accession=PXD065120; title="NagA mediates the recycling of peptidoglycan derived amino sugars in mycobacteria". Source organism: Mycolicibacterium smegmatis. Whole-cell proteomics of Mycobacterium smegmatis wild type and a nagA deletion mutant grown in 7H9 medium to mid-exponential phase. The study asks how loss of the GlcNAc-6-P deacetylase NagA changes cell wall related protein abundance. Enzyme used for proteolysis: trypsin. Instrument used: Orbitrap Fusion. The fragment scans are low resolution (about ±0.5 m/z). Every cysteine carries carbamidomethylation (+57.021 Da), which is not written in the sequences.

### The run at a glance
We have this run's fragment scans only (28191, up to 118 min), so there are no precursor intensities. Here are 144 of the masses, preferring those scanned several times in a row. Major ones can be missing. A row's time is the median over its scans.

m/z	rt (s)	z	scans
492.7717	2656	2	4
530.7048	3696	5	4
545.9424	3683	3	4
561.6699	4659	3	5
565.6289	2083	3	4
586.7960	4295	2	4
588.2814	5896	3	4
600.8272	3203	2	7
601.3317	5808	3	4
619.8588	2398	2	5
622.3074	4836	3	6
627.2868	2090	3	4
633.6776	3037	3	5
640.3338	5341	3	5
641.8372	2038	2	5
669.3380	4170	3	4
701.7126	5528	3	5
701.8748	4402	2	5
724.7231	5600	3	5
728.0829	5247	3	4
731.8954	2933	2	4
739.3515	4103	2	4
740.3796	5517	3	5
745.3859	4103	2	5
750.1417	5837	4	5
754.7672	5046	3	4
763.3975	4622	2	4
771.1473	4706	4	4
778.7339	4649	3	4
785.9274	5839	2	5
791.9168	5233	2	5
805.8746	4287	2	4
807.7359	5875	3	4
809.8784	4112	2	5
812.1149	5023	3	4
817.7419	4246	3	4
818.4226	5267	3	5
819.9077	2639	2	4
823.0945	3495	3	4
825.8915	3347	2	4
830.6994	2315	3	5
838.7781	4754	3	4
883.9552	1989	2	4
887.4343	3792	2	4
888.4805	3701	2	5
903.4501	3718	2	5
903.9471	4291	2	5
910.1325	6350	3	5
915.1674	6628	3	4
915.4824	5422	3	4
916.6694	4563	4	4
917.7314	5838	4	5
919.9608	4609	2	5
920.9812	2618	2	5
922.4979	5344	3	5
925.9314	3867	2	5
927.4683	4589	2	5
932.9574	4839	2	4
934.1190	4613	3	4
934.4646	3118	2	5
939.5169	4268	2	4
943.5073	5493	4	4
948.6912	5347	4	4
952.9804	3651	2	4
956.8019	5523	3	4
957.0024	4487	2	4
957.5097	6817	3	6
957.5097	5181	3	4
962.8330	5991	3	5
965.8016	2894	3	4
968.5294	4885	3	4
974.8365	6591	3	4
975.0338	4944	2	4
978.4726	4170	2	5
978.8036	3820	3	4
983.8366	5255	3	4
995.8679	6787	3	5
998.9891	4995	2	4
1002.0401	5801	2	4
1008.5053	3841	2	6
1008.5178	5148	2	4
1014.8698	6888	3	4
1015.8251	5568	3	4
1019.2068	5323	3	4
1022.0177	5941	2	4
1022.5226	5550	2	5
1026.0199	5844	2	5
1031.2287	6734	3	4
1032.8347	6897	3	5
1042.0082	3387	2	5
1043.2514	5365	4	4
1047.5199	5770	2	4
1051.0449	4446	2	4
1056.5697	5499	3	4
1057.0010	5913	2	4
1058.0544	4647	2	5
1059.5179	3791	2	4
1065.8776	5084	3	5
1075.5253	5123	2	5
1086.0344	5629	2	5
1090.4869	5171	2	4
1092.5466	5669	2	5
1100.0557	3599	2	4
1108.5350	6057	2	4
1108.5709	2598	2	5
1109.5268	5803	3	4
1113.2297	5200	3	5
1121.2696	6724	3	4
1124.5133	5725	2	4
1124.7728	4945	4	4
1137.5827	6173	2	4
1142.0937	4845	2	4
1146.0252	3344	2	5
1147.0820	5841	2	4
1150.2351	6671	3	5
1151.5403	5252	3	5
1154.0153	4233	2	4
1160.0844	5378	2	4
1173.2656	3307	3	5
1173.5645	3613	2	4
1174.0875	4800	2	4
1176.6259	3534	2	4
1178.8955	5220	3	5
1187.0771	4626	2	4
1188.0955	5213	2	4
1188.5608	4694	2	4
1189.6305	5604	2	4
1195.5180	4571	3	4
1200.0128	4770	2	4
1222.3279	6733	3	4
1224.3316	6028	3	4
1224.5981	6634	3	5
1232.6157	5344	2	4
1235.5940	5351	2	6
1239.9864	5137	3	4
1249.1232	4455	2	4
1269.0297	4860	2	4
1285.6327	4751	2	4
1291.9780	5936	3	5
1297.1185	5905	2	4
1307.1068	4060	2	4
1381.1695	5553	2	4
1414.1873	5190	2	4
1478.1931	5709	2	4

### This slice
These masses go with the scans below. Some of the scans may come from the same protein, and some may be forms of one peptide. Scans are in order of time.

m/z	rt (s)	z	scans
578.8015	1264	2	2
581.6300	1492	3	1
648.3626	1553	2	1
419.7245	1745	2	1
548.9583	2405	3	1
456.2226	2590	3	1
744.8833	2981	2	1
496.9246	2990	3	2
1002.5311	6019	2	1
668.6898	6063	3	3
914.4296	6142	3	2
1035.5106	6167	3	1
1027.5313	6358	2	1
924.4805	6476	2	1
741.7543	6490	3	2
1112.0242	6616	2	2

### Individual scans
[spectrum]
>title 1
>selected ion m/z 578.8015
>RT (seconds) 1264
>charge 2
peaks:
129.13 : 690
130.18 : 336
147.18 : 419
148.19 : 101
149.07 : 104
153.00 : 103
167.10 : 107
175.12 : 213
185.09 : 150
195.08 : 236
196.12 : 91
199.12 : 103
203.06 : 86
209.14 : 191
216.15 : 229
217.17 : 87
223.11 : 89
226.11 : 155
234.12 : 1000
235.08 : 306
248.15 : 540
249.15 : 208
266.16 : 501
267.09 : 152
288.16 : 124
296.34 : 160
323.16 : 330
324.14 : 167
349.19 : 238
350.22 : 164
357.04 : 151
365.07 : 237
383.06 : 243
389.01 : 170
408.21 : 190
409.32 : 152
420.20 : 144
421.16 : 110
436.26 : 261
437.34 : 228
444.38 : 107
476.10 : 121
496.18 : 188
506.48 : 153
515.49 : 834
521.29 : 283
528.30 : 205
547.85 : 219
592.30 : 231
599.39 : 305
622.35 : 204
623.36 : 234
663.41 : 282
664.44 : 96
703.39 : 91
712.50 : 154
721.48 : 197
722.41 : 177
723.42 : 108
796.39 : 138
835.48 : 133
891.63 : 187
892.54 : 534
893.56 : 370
Rank 1: GAHGLVTTADSK
Conf.: 0.99
From: Enoyl-CoA hydratase/isomerase (MSMEI_6380, I7GFX0)
Labelled peaks: 129.13 = b2, 147.18 = y1, 216.15 = y2-18, 234.12 = y2, 248.15 = b3-18, 266.16 = b3, 323.16 = b4, 349.19 = y3, 408.21 = a5, 420.20 = y4, 436.26 = b5, 521.29 = y5, 622.35 = y6, 703.39 = y7-18, 721.48 = y7, 891.63 = y9

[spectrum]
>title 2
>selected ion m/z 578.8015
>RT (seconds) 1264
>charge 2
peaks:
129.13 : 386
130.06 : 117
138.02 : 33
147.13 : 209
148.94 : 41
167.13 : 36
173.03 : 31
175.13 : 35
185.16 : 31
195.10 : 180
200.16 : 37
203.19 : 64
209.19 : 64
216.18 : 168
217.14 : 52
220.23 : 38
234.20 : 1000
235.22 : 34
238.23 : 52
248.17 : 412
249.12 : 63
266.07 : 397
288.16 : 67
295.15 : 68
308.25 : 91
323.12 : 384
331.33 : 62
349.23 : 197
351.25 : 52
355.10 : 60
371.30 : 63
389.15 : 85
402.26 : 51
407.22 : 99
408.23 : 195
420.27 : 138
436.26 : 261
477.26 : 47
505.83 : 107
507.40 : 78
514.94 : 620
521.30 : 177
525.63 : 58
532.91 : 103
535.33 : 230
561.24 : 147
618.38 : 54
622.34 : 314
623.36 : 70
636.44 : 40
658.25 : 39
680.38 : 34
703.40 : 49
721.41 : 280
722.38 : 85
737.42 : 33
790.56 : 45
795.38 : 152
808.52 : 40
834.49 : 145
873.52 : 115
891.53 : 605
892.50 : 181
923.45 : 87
The same precursor as scan 1 and at about the same time. The peaks in common include scan 1's y1, y2, y3, y4, y5, y6, y7 and y9.
Rank 1: GAHGLVTTADSK
Conf.: 0.99
From: Enoyl-CoA hydratase/isomerase (MSMEI_6380, I7GFX0)
Labelled peaks: 129.13 = b2, 147.13 = y1, 216.18 = y2-18, 234.20 = y2, 238.23 = a3, 248.17 = b3-18, 266.07 = b3, 295.15 = a4, 323.12 = b4, 349.23 = y3, 402.26 = y4-18, 408.23 = a5, 420.27 = y4, 436.26 = b5, 505.83 = b11^2+ or y10-18^2+, 514.94 = y10^2+, 521.30 = y5, 535.33 = b6, 618.38 = b7-18, 622.34 = y6, 623.36 = y6 iso1, 636.44 = b7, 703.40 = y7-18, 721.41 = y7, 722.38 = y7 iso1, 737.42 = b8, 790.56 = b9-18, 808.52 = b9, 834.49 = y8, 873.52 = y9-18, 891.53 = y9, 892.50 = y9 iso1, 923.45 = b10

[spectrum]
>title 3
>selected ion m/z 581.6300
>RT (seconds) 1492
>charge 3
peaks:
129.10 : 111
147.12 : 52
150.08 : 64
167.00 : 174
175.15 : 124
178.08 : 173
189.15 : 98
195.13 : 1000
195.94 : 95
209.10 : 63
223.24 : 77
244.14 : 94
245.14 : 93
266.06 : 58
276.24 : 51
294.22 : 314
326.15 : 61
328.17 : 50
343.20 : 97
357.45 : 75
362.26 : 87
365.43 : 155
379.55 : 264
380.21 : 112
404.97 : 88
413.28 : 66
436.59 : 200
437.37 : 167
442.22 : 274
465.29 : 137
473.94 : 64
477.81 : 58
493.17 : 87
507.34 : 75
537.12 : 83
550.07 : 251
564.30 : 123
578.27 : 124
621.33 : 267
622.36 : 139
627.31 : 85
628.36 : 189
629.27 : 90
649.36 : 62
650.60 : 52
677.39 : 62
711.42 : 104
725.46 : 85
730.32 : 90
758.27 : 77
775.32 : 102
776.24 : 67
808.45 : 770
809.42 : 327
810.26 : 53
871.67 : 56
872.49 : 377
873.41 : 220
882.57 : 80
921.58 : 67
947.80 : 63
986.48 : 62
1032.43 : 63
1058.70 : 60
Rank 1: GHVAGAQHIPM(ox)GEVPAR
Conf.: 0.99
From: Rhodanese-like domain protein (MSMEG_6425, A0R650)
Labelled peaks: 175.15 = y1, 195.13 = b2, 276.24 = b3-18, 294.22 = b3, 326.15 = y3-17, 343.20 = y3, 436.59 = b9^2+ or y8^2+, 442.22 = y4, 465.29 = a6, 493.17 = y9^2+ or b6, 578.27 = b12-17^2+ or b12-18^2+, 621.33 = b7, 622.36 = b7 iso1, 628.36 = y6, 629.27 = y6 iso1, 725.46 = y14^2+, 775.32 = y7, 872.49 = y8, 873.41 = y8 iso1

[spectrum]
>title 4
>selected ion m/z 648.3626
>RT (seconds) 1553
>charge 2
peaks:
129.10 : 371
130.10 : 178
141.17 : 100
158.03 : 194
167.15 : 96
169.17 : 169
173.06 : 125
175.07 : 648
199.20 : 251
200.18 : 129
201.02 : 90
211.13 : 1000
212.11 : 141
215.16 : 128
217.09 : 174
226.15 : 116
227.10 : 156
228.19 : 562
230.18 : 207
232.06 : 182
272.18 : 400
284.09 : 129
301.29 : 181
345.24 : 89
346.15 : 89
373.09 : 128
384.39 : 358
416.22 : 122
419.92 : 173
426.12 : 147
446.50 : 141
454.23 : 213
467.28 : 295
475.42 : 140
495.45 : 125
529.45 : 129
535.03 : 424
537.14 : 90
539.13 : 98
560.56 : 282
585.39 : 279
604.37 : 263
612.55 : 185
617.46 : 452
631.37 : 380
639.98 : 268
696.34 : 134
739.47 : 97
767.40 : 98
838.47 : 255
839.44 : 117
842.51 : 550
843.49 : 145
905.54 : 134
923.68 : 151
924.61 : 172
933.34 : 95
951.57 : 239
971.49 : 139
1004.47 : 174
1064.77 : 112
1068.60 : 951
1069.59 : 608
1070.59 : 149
Rank 1: ARPEGANAAIIGR
Conf.: 0.99
From: Hydrogenase expression/formation protein HypE (MSMEI_2219, I7G7Q3)
Labelled peaks: 175.07 = y1, 211.13 = b2-17, 215.16 = y2-17, 228.19 = b2, 232.06 = y2, 345.24 = y3, 384.39 = b8^2+, 454.23 = b4, 529.45 = y5, 535.03 = y11^2+, 696.34 = b7, 767.40 = b8, 838.47 = b9, 839.44 = b9 iso1, 842.51 = y9, 843.49 = y9 iso1, 951.57 = b10, 971.49 = y10, 1068.60 = y11, 1069.59 = y11 iso1

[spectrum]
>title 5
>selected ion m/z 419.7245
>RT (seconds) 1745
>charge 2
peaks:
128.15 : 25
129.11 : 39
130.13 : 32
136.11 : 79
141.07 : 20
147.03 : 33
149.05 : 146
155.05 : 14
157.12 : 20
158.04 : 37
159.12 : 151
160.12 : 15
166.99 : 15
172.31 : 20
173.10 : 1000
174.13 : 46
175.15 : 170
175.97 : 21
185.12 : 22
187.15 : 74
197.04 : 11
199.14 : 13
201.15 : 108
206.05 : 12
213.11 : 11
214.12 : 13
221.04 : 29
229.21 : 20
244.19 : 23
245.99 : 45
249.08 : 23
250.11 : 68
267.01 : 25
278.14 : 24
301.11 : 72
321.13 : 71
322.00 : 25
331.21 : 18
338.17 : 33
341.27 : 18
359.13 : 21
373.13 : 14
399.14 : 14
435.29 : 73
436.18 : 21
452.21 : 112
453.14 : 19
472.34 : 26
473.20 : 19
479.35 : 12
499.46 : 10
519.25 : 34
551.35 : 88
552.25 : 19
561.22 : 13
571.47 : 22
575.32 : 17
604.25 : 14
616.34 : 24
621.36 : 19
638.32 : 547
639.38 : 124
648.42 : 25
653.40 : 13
Rank 1: no reliable match

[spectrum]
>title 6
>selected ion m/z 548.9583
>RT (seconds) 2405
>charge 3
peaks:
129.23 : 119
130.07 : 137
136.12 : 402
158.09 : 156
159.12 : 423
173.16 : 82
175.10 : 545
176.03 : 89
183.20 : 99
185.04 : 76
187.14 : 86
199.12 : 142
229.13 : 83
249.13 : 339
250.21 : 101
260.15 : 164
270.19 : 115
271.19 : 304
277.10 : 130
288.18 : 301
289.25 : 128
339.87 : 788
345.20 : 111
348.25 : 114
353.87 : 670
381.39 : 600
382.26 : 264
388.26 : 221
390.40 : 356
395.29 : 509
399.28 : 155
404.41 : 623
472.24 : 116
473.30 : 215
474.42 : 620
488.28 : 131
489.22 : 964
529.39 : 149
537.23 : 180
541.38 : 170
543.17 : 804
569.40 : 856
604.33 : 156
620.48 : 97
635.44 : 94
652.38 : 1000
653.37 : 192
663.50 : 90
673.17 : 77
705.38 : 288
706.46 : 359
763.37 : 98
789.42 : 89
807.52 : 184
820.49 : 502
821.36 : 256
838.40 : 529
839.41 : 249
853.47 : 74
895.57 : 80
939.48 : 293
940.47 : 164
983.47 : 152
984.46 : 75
Rank 1: RLEIGHTWYTAAAR
Conf.: 0.99
From: GCN5-related N-acetyltransferase (MSMEI_5462, I7G8B8)
Labelled peaks: 136.12 = immonium Y, 158.09 = y1-17, 159.12 = immonium W, 175.10 = y1, 229.13 = y2-17, 270.19 = b2, 353.87 = b6^2+, 388.26 = y4, 395.29 = b7-18^2+, 399.28 = b3, 404.41 = b7^2+, 472.24 = y5-17, 488.28 = b8-18^2+, 489.22 = y5, 541.38 = a5, 543.17 = parent-18^3+, 569.40 = b5, 620.48 = b10-18^2+, 652.38 = y6, 653.37 = y6 iso1, 706.46 = b6, 789.42 = b7-18, 807.52 = b7, 838.40 = y7, 839.41 = y7 iso1, 939.48 = y8, 940.47 = y8 iso1

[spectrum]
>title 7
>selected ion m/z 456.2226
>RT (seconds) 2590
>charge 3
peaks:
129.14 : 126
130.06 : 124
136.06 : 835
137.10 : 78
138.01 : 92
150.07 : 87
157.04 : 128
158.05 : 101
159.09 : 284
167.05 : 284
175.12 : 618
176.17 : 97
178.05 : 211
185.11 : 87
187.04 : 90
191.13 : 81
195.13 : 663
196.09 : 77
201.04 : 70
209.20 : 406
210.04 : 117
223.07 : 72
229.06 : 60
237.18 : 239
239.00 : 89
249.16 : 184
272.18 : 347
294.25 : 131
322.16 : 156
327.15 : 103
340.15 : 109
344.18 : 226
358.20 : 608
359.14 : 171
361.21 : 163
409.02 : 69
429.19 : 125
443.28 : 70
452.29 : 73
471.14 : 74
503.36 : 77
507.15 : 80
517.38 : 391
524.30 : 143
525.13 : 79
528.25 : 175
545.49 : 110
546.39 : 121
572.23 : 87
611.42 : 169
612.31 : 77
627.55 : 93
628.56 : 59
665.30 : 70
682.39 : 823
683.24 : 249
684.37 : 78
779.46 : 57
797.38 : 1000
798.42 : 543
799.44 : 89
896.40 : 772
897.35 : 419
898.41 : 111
Rank 1: IYGHVDASYWR
Conf.: 0.99
From: Nucleotidyl transferase (mpg1, I7G505)
Labelled peaks: 136.06 = immonium Y, 159.09 = immonium W, 175.12 = y1, 249.16 = a2, 344.18 = y2-17, 361.21 = y2, 443.28 = a4, 471.14 = b4, 517.38 = y8^2+, 524.30 = y3, 611.42 = y4, 612.31 = y4 iso1, 627.55 = y10^2+, 665.30 = y5-17, 682.39 = y5, 683.24 = y5 iso1, 779.46 = y6-18, 797.38 = y6, 798.42 = y6 iso1, 896.40 = y7, 897.35 = y7 iso1

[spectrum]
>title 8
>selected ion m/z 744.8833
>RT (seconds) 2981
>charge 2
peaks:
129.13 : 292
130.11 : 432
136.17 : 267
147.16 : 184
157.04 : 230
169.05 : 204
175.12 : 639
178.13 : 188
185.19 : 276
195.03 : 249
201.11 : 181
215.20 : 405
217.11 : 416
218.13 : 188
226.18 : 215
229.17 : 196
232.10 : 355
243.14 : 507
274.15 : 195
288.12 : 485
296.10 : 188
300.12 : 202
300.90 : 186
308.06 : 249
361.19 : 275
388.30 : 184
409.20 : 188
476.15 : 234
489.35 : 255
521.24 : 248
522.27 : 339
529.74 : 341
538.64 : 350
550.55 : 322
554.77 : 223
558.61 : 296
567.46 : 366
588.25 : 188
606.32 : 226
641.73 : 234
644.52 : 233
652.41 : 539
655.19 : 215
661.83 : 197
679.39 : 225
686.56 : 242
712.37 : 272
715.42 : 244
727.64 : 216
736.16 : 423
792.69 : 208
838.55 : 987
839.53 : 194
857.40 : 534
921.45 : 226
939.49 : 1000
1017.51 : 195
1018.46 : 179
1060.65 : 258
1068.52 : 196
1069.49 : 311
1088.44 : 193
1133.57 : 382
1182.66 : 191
Compared with scan 6, this peptide measures about 156.10 Da lighter. Recurring here: that scan's y1, y4, y5, y6, y7 and y8. Shifted by that mass: that scan's b3 to 243.14 (b2 here).
Rank 1: LEIGHTWYTAAAR
Conf.: 0.99
From: GCN5-related N-acetyltransferase (MSMEI_5462, I7G8B8)
Labelled peaks: 136.17 = immonium Y, 157.04 = y1-18, 175.12 = y1, 215.20 = a2, 229.17 = y2-17, 243.14 = b2, 388.30 = y4, 489.35 = y5, 538.64 = y9^2+, 567.46 = y10^2+, 652.41 = y6, 736.16 = parent-18^2+, 838.55 = y7, 839.53 = y7 iso1, 921.45 = y8-18, 939.49 = y8, 1133.57 = y10

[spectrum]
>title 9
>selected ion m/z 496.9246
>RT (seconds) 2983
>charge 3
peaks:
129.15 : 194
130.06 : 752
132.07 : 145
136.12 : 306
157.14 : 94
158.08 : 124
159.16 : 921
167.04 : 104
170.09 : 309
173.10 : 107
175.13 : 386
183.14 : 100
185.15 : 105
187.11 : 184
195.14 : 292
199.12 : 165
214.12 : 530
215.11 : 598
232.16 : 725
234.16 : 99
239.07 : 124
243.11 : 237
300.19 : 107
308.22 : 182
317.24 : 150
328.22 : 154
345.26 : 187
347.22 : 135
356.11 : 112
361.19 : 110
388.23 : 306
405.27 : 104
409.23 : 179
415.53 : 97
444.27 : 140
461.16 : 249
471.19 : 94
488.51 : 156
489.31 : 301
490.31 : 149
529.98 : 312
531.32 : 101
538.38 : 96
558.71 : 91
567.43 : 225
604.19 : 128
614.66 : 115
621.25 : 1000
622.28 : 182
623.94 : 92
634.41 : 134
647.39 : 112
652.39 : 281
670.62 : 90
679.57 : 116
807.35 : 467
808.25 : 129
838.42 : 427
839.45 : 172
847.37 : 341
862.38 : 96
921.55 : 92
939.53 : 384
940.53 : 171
The same neutral mass as scan 8, in a different charge state and at about the same time. Shared peaks include that scan's b2, y1, y4, y5, y6, y7, y8 and y10^2+.
Rank 1: LEIGHTWYTAAAR
Conf.: 0.99
From: GCN5-related N-acetyltransferase (MSMEI_5462, I7G8B8)
Labelled peaks: 136.12 = immonium Y, 157.14 = y1-18, 158.08 = y1-17, 159.16 = immonium W, 175.13 = y1, 215.11 = a2, 243.11 = b2, 300.19 = y3-17, 317.24 = y3, 328.22 = a3, 388.23 = y4, 489.31 = y5, 567.43 = y10^2+, 623.94 = y11^2+, 652.39 = y6, 838.42 = y7, 839.45 = y7 iso1, 939.53 = y8, 940.53 = y8 iso1

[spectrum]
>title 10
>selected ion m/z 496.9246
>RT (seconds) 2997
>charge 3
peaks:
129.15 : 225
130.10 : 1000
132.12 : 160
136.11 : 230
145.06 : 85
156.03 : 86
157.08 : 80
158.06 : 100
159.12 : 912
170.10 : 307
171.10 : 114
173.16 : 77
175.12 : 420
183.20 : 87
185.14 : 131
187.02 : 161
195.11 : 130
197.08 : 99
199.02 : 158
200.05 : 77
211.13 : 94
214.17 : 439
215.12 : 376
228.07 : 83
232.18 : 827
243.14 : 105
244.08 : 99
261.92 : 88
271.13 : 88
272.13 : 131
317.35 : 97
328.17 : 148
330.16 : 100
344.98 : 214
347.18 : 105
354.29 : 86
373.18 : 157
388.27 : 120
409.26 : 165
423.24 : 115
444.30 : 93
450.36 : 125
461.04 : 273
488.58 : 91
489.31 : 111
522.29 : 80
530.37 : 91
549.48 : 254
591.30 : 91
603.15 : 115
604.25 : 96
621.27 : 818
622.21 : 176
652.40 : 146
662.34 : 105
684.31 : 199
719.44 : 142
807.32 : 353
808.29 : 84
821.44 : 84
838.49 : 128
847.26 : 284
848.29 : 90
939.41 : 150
The same precursor as scan 9 and at about the same time. Recurring here: scan 9's b2, y1, y4, y5, y6, y7 and y8.
Rank 1: LEIGHTWYTAAAR
Conf.: 0.99
From: GCN5-related N-acetyltransferase (MSMEI_5462, I7G8B8)
Labelled peaks: 136.11 = immonium Y, 159.12 = immonium W, 175.12 = y1, 243.14 = b2, 317.35 = y3 or b6-18^2+, 328.17 = a3, 388.27 = y4, 489.31 = y5, 652.40 = y6, 838.49 = y7, 939.41 = y8

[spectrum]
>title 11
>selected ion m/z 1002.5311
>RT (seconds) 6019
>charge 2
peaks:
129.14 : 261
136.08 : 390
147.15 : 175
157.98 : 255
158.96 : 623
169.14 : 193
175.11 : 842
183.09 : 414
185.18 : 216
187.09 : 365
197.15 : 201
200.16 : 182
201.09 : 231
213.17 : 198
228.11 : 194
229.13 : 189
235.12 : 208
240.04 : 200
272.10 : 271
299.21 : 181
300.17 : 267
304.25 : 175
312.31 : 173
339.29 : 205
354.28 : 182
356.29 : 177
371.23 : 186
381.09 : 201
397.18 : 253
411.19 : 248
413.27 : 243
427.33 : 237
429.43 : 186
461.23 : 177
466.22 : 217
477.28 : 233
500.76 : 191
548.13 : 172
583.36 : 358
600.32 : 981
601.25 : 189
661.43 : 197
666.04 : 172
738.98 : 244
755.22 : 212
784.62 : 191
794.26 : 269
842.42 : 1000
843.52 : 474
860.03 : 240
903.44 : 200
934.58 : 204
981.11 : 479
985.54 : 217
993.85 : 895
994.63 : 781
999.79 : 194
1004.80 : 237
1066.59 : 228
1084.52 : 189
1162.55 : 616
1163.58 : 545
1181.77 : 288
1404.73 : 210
Rank 1: RDTVVYSILDIEWPAAR
Conf.: 0.90
From: GCN5-related N-acetyltransferase (MSMEI_5462, I7G8B8)
Labelled peaks: 129.14 = a1, 136.08 = immonium Y, 157.98 = y1-17, 158.96 = immonium W, 175.11 = y1, 228.11 = y2-18, 272.10 = b2, 299.21 = y3-18, 300.17 = y3-17, 397.18 = y4-17, 583.36 = y10-18^2+ or y5-17, 600.32 = y5, 601.25 = y5 iso1, 842.42 = y7, 843.52 = y7 iso1, 934.58 = b8, 993.85 = parent-18^2+, 1162.55 = b10, 1163.58 = b10 iso1, 1404.73 = b12

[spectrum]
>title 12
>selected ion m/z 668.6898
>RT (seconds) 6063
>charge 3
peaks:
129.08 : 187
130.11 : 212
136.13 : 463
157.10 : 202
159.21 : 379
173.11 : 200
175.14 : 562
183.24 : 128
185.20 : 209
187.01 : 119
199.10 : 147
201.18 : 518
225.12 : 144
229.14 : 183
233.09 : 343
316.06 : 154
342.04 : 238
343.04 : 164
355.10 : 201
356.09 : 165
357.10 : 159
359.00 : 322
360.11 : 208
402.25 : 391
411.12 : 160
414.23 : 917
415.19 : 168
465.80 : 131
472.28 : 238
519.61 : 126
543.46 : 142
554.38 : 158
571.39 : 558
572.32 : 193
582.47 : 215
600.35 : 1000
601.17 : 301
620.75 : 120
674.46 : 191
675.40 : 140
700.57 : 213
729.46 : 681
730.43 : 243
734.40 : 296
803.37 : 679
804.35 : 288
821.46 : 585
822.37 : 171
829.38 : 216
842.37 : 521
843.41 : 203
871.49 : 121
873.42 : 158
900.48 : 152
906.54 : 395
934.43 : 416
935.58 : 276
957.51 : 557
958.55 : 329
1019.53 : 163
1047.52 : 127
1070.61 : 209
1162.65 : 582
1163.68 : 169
Same neutral mass as scan 11, at another charge. Recurring here: scan 11's b8, b10, y1, y5 and y7.
Rank 1: RDTVVYSILDIEWPAAR
Conf.: 0.99
From: GCN5-related N-acetyltransferase (MSMEI_5462, I7G8B8)
Labelled peaks: 129.08 = a1, 136.13 = immonium Y, 157.10 = y1-18, 159.21 = immonium W, 175.14 = y1, 229.14 = y2-17, 355.10 = b3-18, 414.23 = y4, 415.19 = y4 iso1, 472.28 = b4, 554.38 = b5-17, 571.39 = b5, 572.32 = b5 iso1, 600.35 = y5, 601.17 = y5 iso1, 729.46 = y6, 730.43 = y6 iso1, 734.40 = b6, 821.46 = b7, 822.37 = b7 iso1, 842.37 = y7, 843.41 = y7 iso1, 934.43 = b8, 935.58 = b8 iso1, 957.51 = y8, 958.55 = y8 iso1, 1047.52 = b9, 1070.61 = y9, 1162.65 = b10, 1163.68 = b10 iso1

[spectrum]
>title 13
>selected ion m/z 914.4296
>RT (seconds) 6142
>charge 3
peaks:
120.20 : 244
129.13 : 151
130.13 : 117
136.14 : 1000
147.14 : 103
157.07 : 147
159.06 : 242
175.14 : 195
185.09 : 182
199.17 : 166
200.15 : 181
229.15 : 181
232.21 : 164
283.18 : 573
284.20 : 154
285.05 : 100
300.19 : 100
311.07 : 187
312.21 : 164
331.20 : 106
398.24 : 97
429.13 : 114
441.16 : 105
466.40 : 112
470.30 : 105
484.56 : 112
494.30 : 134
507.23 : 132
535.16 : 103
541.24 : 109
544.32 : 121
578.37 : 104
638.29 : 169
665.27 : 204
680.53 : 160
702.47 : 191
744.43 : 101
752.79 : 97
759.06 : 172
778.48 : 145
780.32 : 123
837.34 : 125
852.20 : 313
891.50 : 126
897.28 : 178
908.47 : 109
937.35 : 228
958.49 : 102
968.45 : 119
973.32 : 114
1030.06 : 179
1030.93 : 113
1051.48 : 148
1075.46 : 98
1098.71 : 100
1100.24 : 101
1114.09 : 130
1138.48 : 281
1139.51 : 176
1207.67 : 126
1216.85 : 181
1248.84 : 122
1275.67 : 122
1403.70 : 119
Rank 1: FYSNGLDLEWLGAHSDQGAWYVGR
Conf.: 0.99
From: Enoyl-CoA hydratase/isomerase (MSMEI_6380, I7GFX0)
Labelled peaks: 136.14 = immonium Y, 159.06 = immonium W, 175.14 = y1, 232.21 = y2, 283.18 = a2, 311.07 = b2, 331.20 = y3, 398.24 = b3, 494.30 = y4, 541.24 = a5, 638.29 = y11^2+, 680.53 = y5, 702.47 = y13^2+, 759.06 = y14^2+, 780.32 = b7-17, 852.20 = y15^2+, 958.49 = b17-18^2+, 973.32 = y17^2+, 1051.48 = y9, 1138.48 = y10, 1139.51 = y10 iso1, 1275.67 = y11, 1403.70 = y13

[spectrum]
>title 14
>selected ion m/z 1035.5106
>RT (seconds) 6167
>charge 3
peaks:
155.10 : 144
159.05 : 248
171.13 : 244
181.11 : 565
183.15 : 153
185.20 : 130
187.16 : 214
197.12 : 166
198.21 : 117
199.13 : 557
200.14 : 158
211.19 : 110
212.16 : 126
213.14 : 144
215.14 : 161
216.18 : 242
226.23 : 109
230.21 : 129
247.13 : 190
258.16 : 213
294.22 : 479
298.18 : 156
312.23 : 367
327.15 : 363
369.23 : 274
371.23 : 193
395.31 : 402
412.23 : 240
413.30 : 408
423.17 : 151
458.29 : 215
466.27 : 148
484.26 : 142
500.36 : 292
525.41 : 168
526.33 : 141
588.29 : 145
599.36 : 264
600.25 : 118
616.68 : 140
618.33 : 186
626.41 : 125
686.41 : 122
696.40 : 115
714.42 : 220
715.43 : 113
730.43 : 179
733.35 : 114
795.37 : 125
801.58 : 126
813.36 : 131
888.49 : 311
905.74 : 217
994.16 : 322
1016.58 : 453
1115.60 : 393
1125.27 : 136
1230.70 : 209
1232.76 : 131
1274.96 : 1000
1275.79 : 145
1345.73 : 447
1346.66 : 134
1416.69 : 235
Rank 1: ADISAVPTTFDQSVVLLDVREDDEWQR
Conf.: 0.90
From: Rhodanese-like domain protein (MSMEG_6425, A0R650)
Labelled peaks: 159.05 = immonium W, 187.16 = b2, 369.23 = b4-18, 458.29 = b5, 618.33 = y4, 733.35 = y5, 994.16 = y16^2+, 1125.27 = y18^2+, 1232.76 = y9, 1274.96 = y21^2+

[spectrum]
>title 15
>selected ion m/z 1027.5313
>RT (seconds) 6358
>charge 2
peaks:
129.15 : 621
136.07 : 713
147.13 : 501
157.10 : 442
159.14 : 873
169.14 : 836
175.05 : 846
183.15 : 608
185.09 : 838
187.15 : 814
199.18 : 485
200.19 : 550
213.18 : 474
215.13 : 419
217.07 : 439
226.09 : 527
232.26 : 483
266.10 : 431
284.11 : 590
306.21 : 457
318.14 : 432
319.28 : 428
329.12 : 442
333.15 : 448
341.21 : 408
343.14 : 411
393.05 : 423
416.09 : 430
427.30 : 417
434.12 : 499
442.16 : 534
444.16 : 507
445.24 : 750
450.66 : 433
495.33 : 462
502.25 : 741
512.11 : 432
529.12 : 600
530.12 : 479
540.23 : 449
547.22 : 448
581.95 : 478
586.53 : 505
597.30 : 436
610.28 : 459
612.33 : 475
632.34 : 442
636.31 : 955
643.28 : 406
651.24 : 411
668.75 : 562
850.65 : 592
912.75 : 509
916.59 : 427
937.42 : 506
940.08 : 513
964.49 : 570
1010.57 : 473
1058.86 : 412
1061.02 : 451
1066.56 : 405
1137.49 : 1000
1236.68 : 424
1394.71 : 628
Rank 1: LGFTGALGTVAESVDGVFTGR
Conf.: 0.99
From: HAD-superfamily subfamily IB hydrolase, TIGR01490 (MSMEI_0925, I7F768)
Labelled peaks: 157.10 = y1-18, 175.05 = y1, 318.14 = b3, 333.15 = y3, 547.22 = b6, 636.31 = y6, 937.42 = y9, 1066.56 = y10, 1137.49 = y11, 1236.68 = y12, 1394.71 = y14

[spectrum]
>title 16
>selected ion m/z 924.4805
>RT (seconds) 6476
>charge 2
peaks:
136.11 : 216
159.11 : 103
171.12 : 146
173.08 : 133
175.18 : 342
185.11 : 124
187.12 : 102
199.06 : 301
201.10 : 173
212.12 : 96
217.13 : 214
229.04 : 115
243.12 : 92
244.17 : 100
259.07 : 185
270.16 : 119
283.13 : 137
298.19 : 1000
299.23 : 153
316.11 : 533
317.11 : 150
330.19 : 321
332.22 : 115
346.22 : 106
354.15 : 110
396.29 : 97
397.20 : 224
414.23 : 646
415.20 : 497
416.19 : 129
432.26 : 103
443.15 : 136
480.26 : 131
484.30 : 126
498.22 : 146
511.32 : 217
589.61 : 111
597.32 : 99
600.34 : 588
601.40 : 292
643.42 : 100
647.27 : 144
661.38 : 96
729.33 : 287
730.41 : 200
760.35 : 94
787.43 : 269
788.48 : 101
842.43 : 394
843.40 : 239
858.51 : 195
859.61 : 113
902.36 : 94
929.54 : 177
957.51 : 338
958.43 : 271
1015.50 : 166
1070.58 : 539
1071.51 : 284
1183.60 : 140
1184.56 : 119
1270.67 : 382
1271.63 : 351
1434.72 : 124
Against scan 12, the neutral mass is about 156.10 Da lighter. The peaks in common include that scan's y1, y4, y5, y6, y7, y8 and y9. Shifted by that mass: that scan's b4 to 316.11 (b3 here).
Rank 1: DTVVYSILDIEWPAAR
Conf.: 0.99
From: GCN5-related N-acetyltransferase (MSMEI_5462, I7G8B8)
Labelled peaks: 136.11 = immonium Y, 159.11 = immonium W, 175.18 = y1, 199.06 = b2-18, 217.13 = b2, 229.04 = y2-17, 298.19 = b3-18, 316.11 = b3, 396.29 = y4-18, 397.20 = b4-18 or y4-17, 414.23 = y4, 600.34 = y5, 601.40 = y5 iso1, 647.27 = b6-18, 729.33 = y6, 760.35 = b7-18, 842.43 = y7, 843.40 = y7 iso1, 957.51 = y8, 1070.58 = y9, 1071.51 = y9 iso1, 1183.60 = y10, 1184.56 = y10 iso1, 1270.67 = y11, 1271.63 = y11 iso1, 1434.72 = b12

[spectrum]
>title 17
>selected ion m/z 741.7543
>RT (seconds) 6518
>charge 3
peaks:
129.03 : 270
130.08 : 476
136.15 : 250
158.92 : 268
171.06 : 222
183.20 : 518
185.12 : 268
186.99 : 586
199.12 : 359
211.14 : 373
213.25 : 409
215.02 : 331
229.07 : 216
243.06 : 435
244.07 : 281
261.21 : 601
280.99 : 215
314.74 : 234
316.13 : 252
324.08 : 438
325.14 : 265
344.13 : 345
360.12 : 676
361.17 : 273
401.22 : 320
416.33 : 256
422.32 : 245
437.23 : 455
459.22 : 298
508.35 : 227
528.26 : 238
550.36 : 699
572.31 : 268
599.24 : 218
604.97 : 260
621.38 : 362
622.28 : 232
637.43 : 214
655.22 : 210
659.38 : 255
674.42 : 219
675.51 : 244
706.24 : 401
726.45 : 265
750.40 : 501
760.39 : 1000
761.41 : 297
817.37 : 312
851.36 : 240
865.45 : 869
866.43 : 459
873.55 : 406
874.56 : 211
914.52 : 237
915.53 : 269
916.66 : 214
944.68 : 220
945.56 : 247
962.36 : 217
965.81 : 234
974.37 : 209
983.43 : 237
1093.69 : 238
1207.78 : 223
Rank 1: PLLIIAEDVEGEALSTLVVNK
Conf.: 0.90
From: Chaperonin GroEL 2 (groEL2, A0QQU5)
Labelled peaks: 129.03 = y1-18, 130.08 = y1-17, 183.20 = a2, 211.14 = b2, 243.06 = y2-18, 261.21 = y2, 324.08 = b3, 360.12 = y3, 437.23 = b4, 459.22 = y4, 528.26 = y10-18^2+, 550.36 = b5, 572.31 = y5, 621.38 = b6, 750.40 = b7, 760.39 = y7, 761.41 = y7 iso1, 817.37 = b16-18^2+, 865.45 = b8, 866.43 = b8 iso1, 873.55 = y8, 874.56 = y8 iso1, 1093.69 = b10

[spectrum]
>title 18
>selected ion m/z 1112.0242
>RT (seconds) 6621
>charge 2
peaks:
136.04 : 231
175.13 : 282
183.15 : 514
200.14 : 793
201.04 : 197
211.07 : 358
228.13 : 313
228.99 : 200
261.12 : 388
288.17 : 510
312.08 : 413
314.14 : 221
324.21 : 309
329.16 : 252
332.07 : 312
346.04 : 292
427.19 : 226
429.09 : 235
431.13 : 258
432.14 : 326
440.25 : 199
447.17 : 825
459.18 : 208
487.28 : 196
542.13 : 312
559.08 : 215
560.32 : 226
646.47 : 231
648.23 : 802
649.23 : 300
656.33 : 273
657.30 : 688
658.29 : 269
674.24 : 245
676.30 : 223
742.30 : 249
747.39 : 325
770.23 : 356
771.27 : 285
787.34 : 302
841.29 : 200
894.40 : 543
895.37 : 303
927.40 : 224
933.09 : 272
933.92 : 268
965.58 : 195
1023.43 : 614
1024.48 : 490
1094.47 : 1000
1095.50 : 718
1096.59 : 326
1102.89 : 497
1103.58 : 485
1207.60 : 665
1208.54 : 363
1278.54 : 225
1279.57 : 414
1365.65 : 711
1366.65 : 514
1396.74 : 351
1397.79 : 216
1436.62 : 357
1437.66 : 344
Rank 1: QTVRGSRDMADSDASAGELTR
Conf.: 0.90
From: Uncharacterized protein (MSMEI_0886, I7G2P9)
Labelled peaks: 175.13 = y1, 312.08 = b3-17, 329.16 = b3, 542.13 = b5, 646.47 = y6, 841.29 = y16^2+, 1102.89 = parent-18^2+

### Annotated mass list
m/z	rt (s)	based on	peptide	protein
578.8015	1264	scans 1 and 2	GAHGLVTTADSK	Enoyl-CoA hydratase/isomerase (I7GFX0)
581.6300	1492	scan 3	GHVAGAQHIPM(ox)GEVPAR	Rhodanese-like domain protein (A0R650)
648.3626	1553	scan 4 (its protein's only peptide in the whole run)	ARPEGANAAIIGR	Hydrogenase expression/formation protein HypE (I7G7Q3) (rests on one peptide)
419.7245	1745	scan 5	unknown	-
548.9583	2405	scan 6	RLEIGHTWYTAAAR	GCN5-related N-acetyltransferase (I7G8B8)
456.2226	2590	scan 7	IYGHVDASYWR	mpg1
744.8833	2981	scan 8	LEIGHTWYTAAAR	GCN5-related N-acetyltransferase (I7G8B8)
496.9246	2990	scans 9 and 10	LEIGHTWYTAAAR	GCN5-related N-acetyltransferase (I7G8B8)
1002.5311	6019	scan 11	RDTVVYSILDIEWPAAR	GCN5-related N-acetyltransferase (I7G8B8)
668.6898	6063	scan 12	RDTVVYSILDIEWPAAR	GCN5-related N-acetyltransferase (I7G8B8)
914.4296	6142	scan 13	FYSNGLDLEWLGAHSDQGAWYVGR	Enoyl-CoA hydratase/isomerase (I7GFX0)
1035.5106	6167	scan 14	ADISAVPTTFDQSVVLLDVREDDEWQR	Rhodanese-like domain protein (A0R650)
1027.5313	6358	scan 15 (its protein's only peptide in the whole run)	LGFTGALGTVAESVDGVFTGR	HAD-superfamily subfamily IB hydrolase, TIGR01490 (I7F768) (rests on one peptide)
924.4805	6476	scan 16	DTVVYSILDIEWPAAR	GCN5-related N-acetyltransferase (I7G8B8)
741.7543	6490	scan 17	PLLIIAEDVEGEALSTLVVNK	groEL2
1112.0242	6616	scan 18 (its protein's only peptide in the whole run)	QTVRGSRDMADSDASAGELTR	Uncharacterized protein (I7G2P9) (rests on one peptide)

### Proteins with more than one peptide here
- Scans 1, 2 and 13: 2 peptides of Enoyl-CoA hydratase/isomerase (MSMEI_6380, I7GFX0). These scans cover residues 42-77 of its 218 residues.
- Scans 3 and 14: 2 peptides of Rhodanese-like domain protein (MSMEG_6425, A0R650). These scans cover residues 9-52 of its 113 residues.
- Scans 6, 8, 9, 10, 11, 12 and 16: 4 peptides of GCN5-related N-acetyltransferase (MSMEI_5462, I7G8B8). These scans cover residues 95-108 and 171-187 of its 201 residues.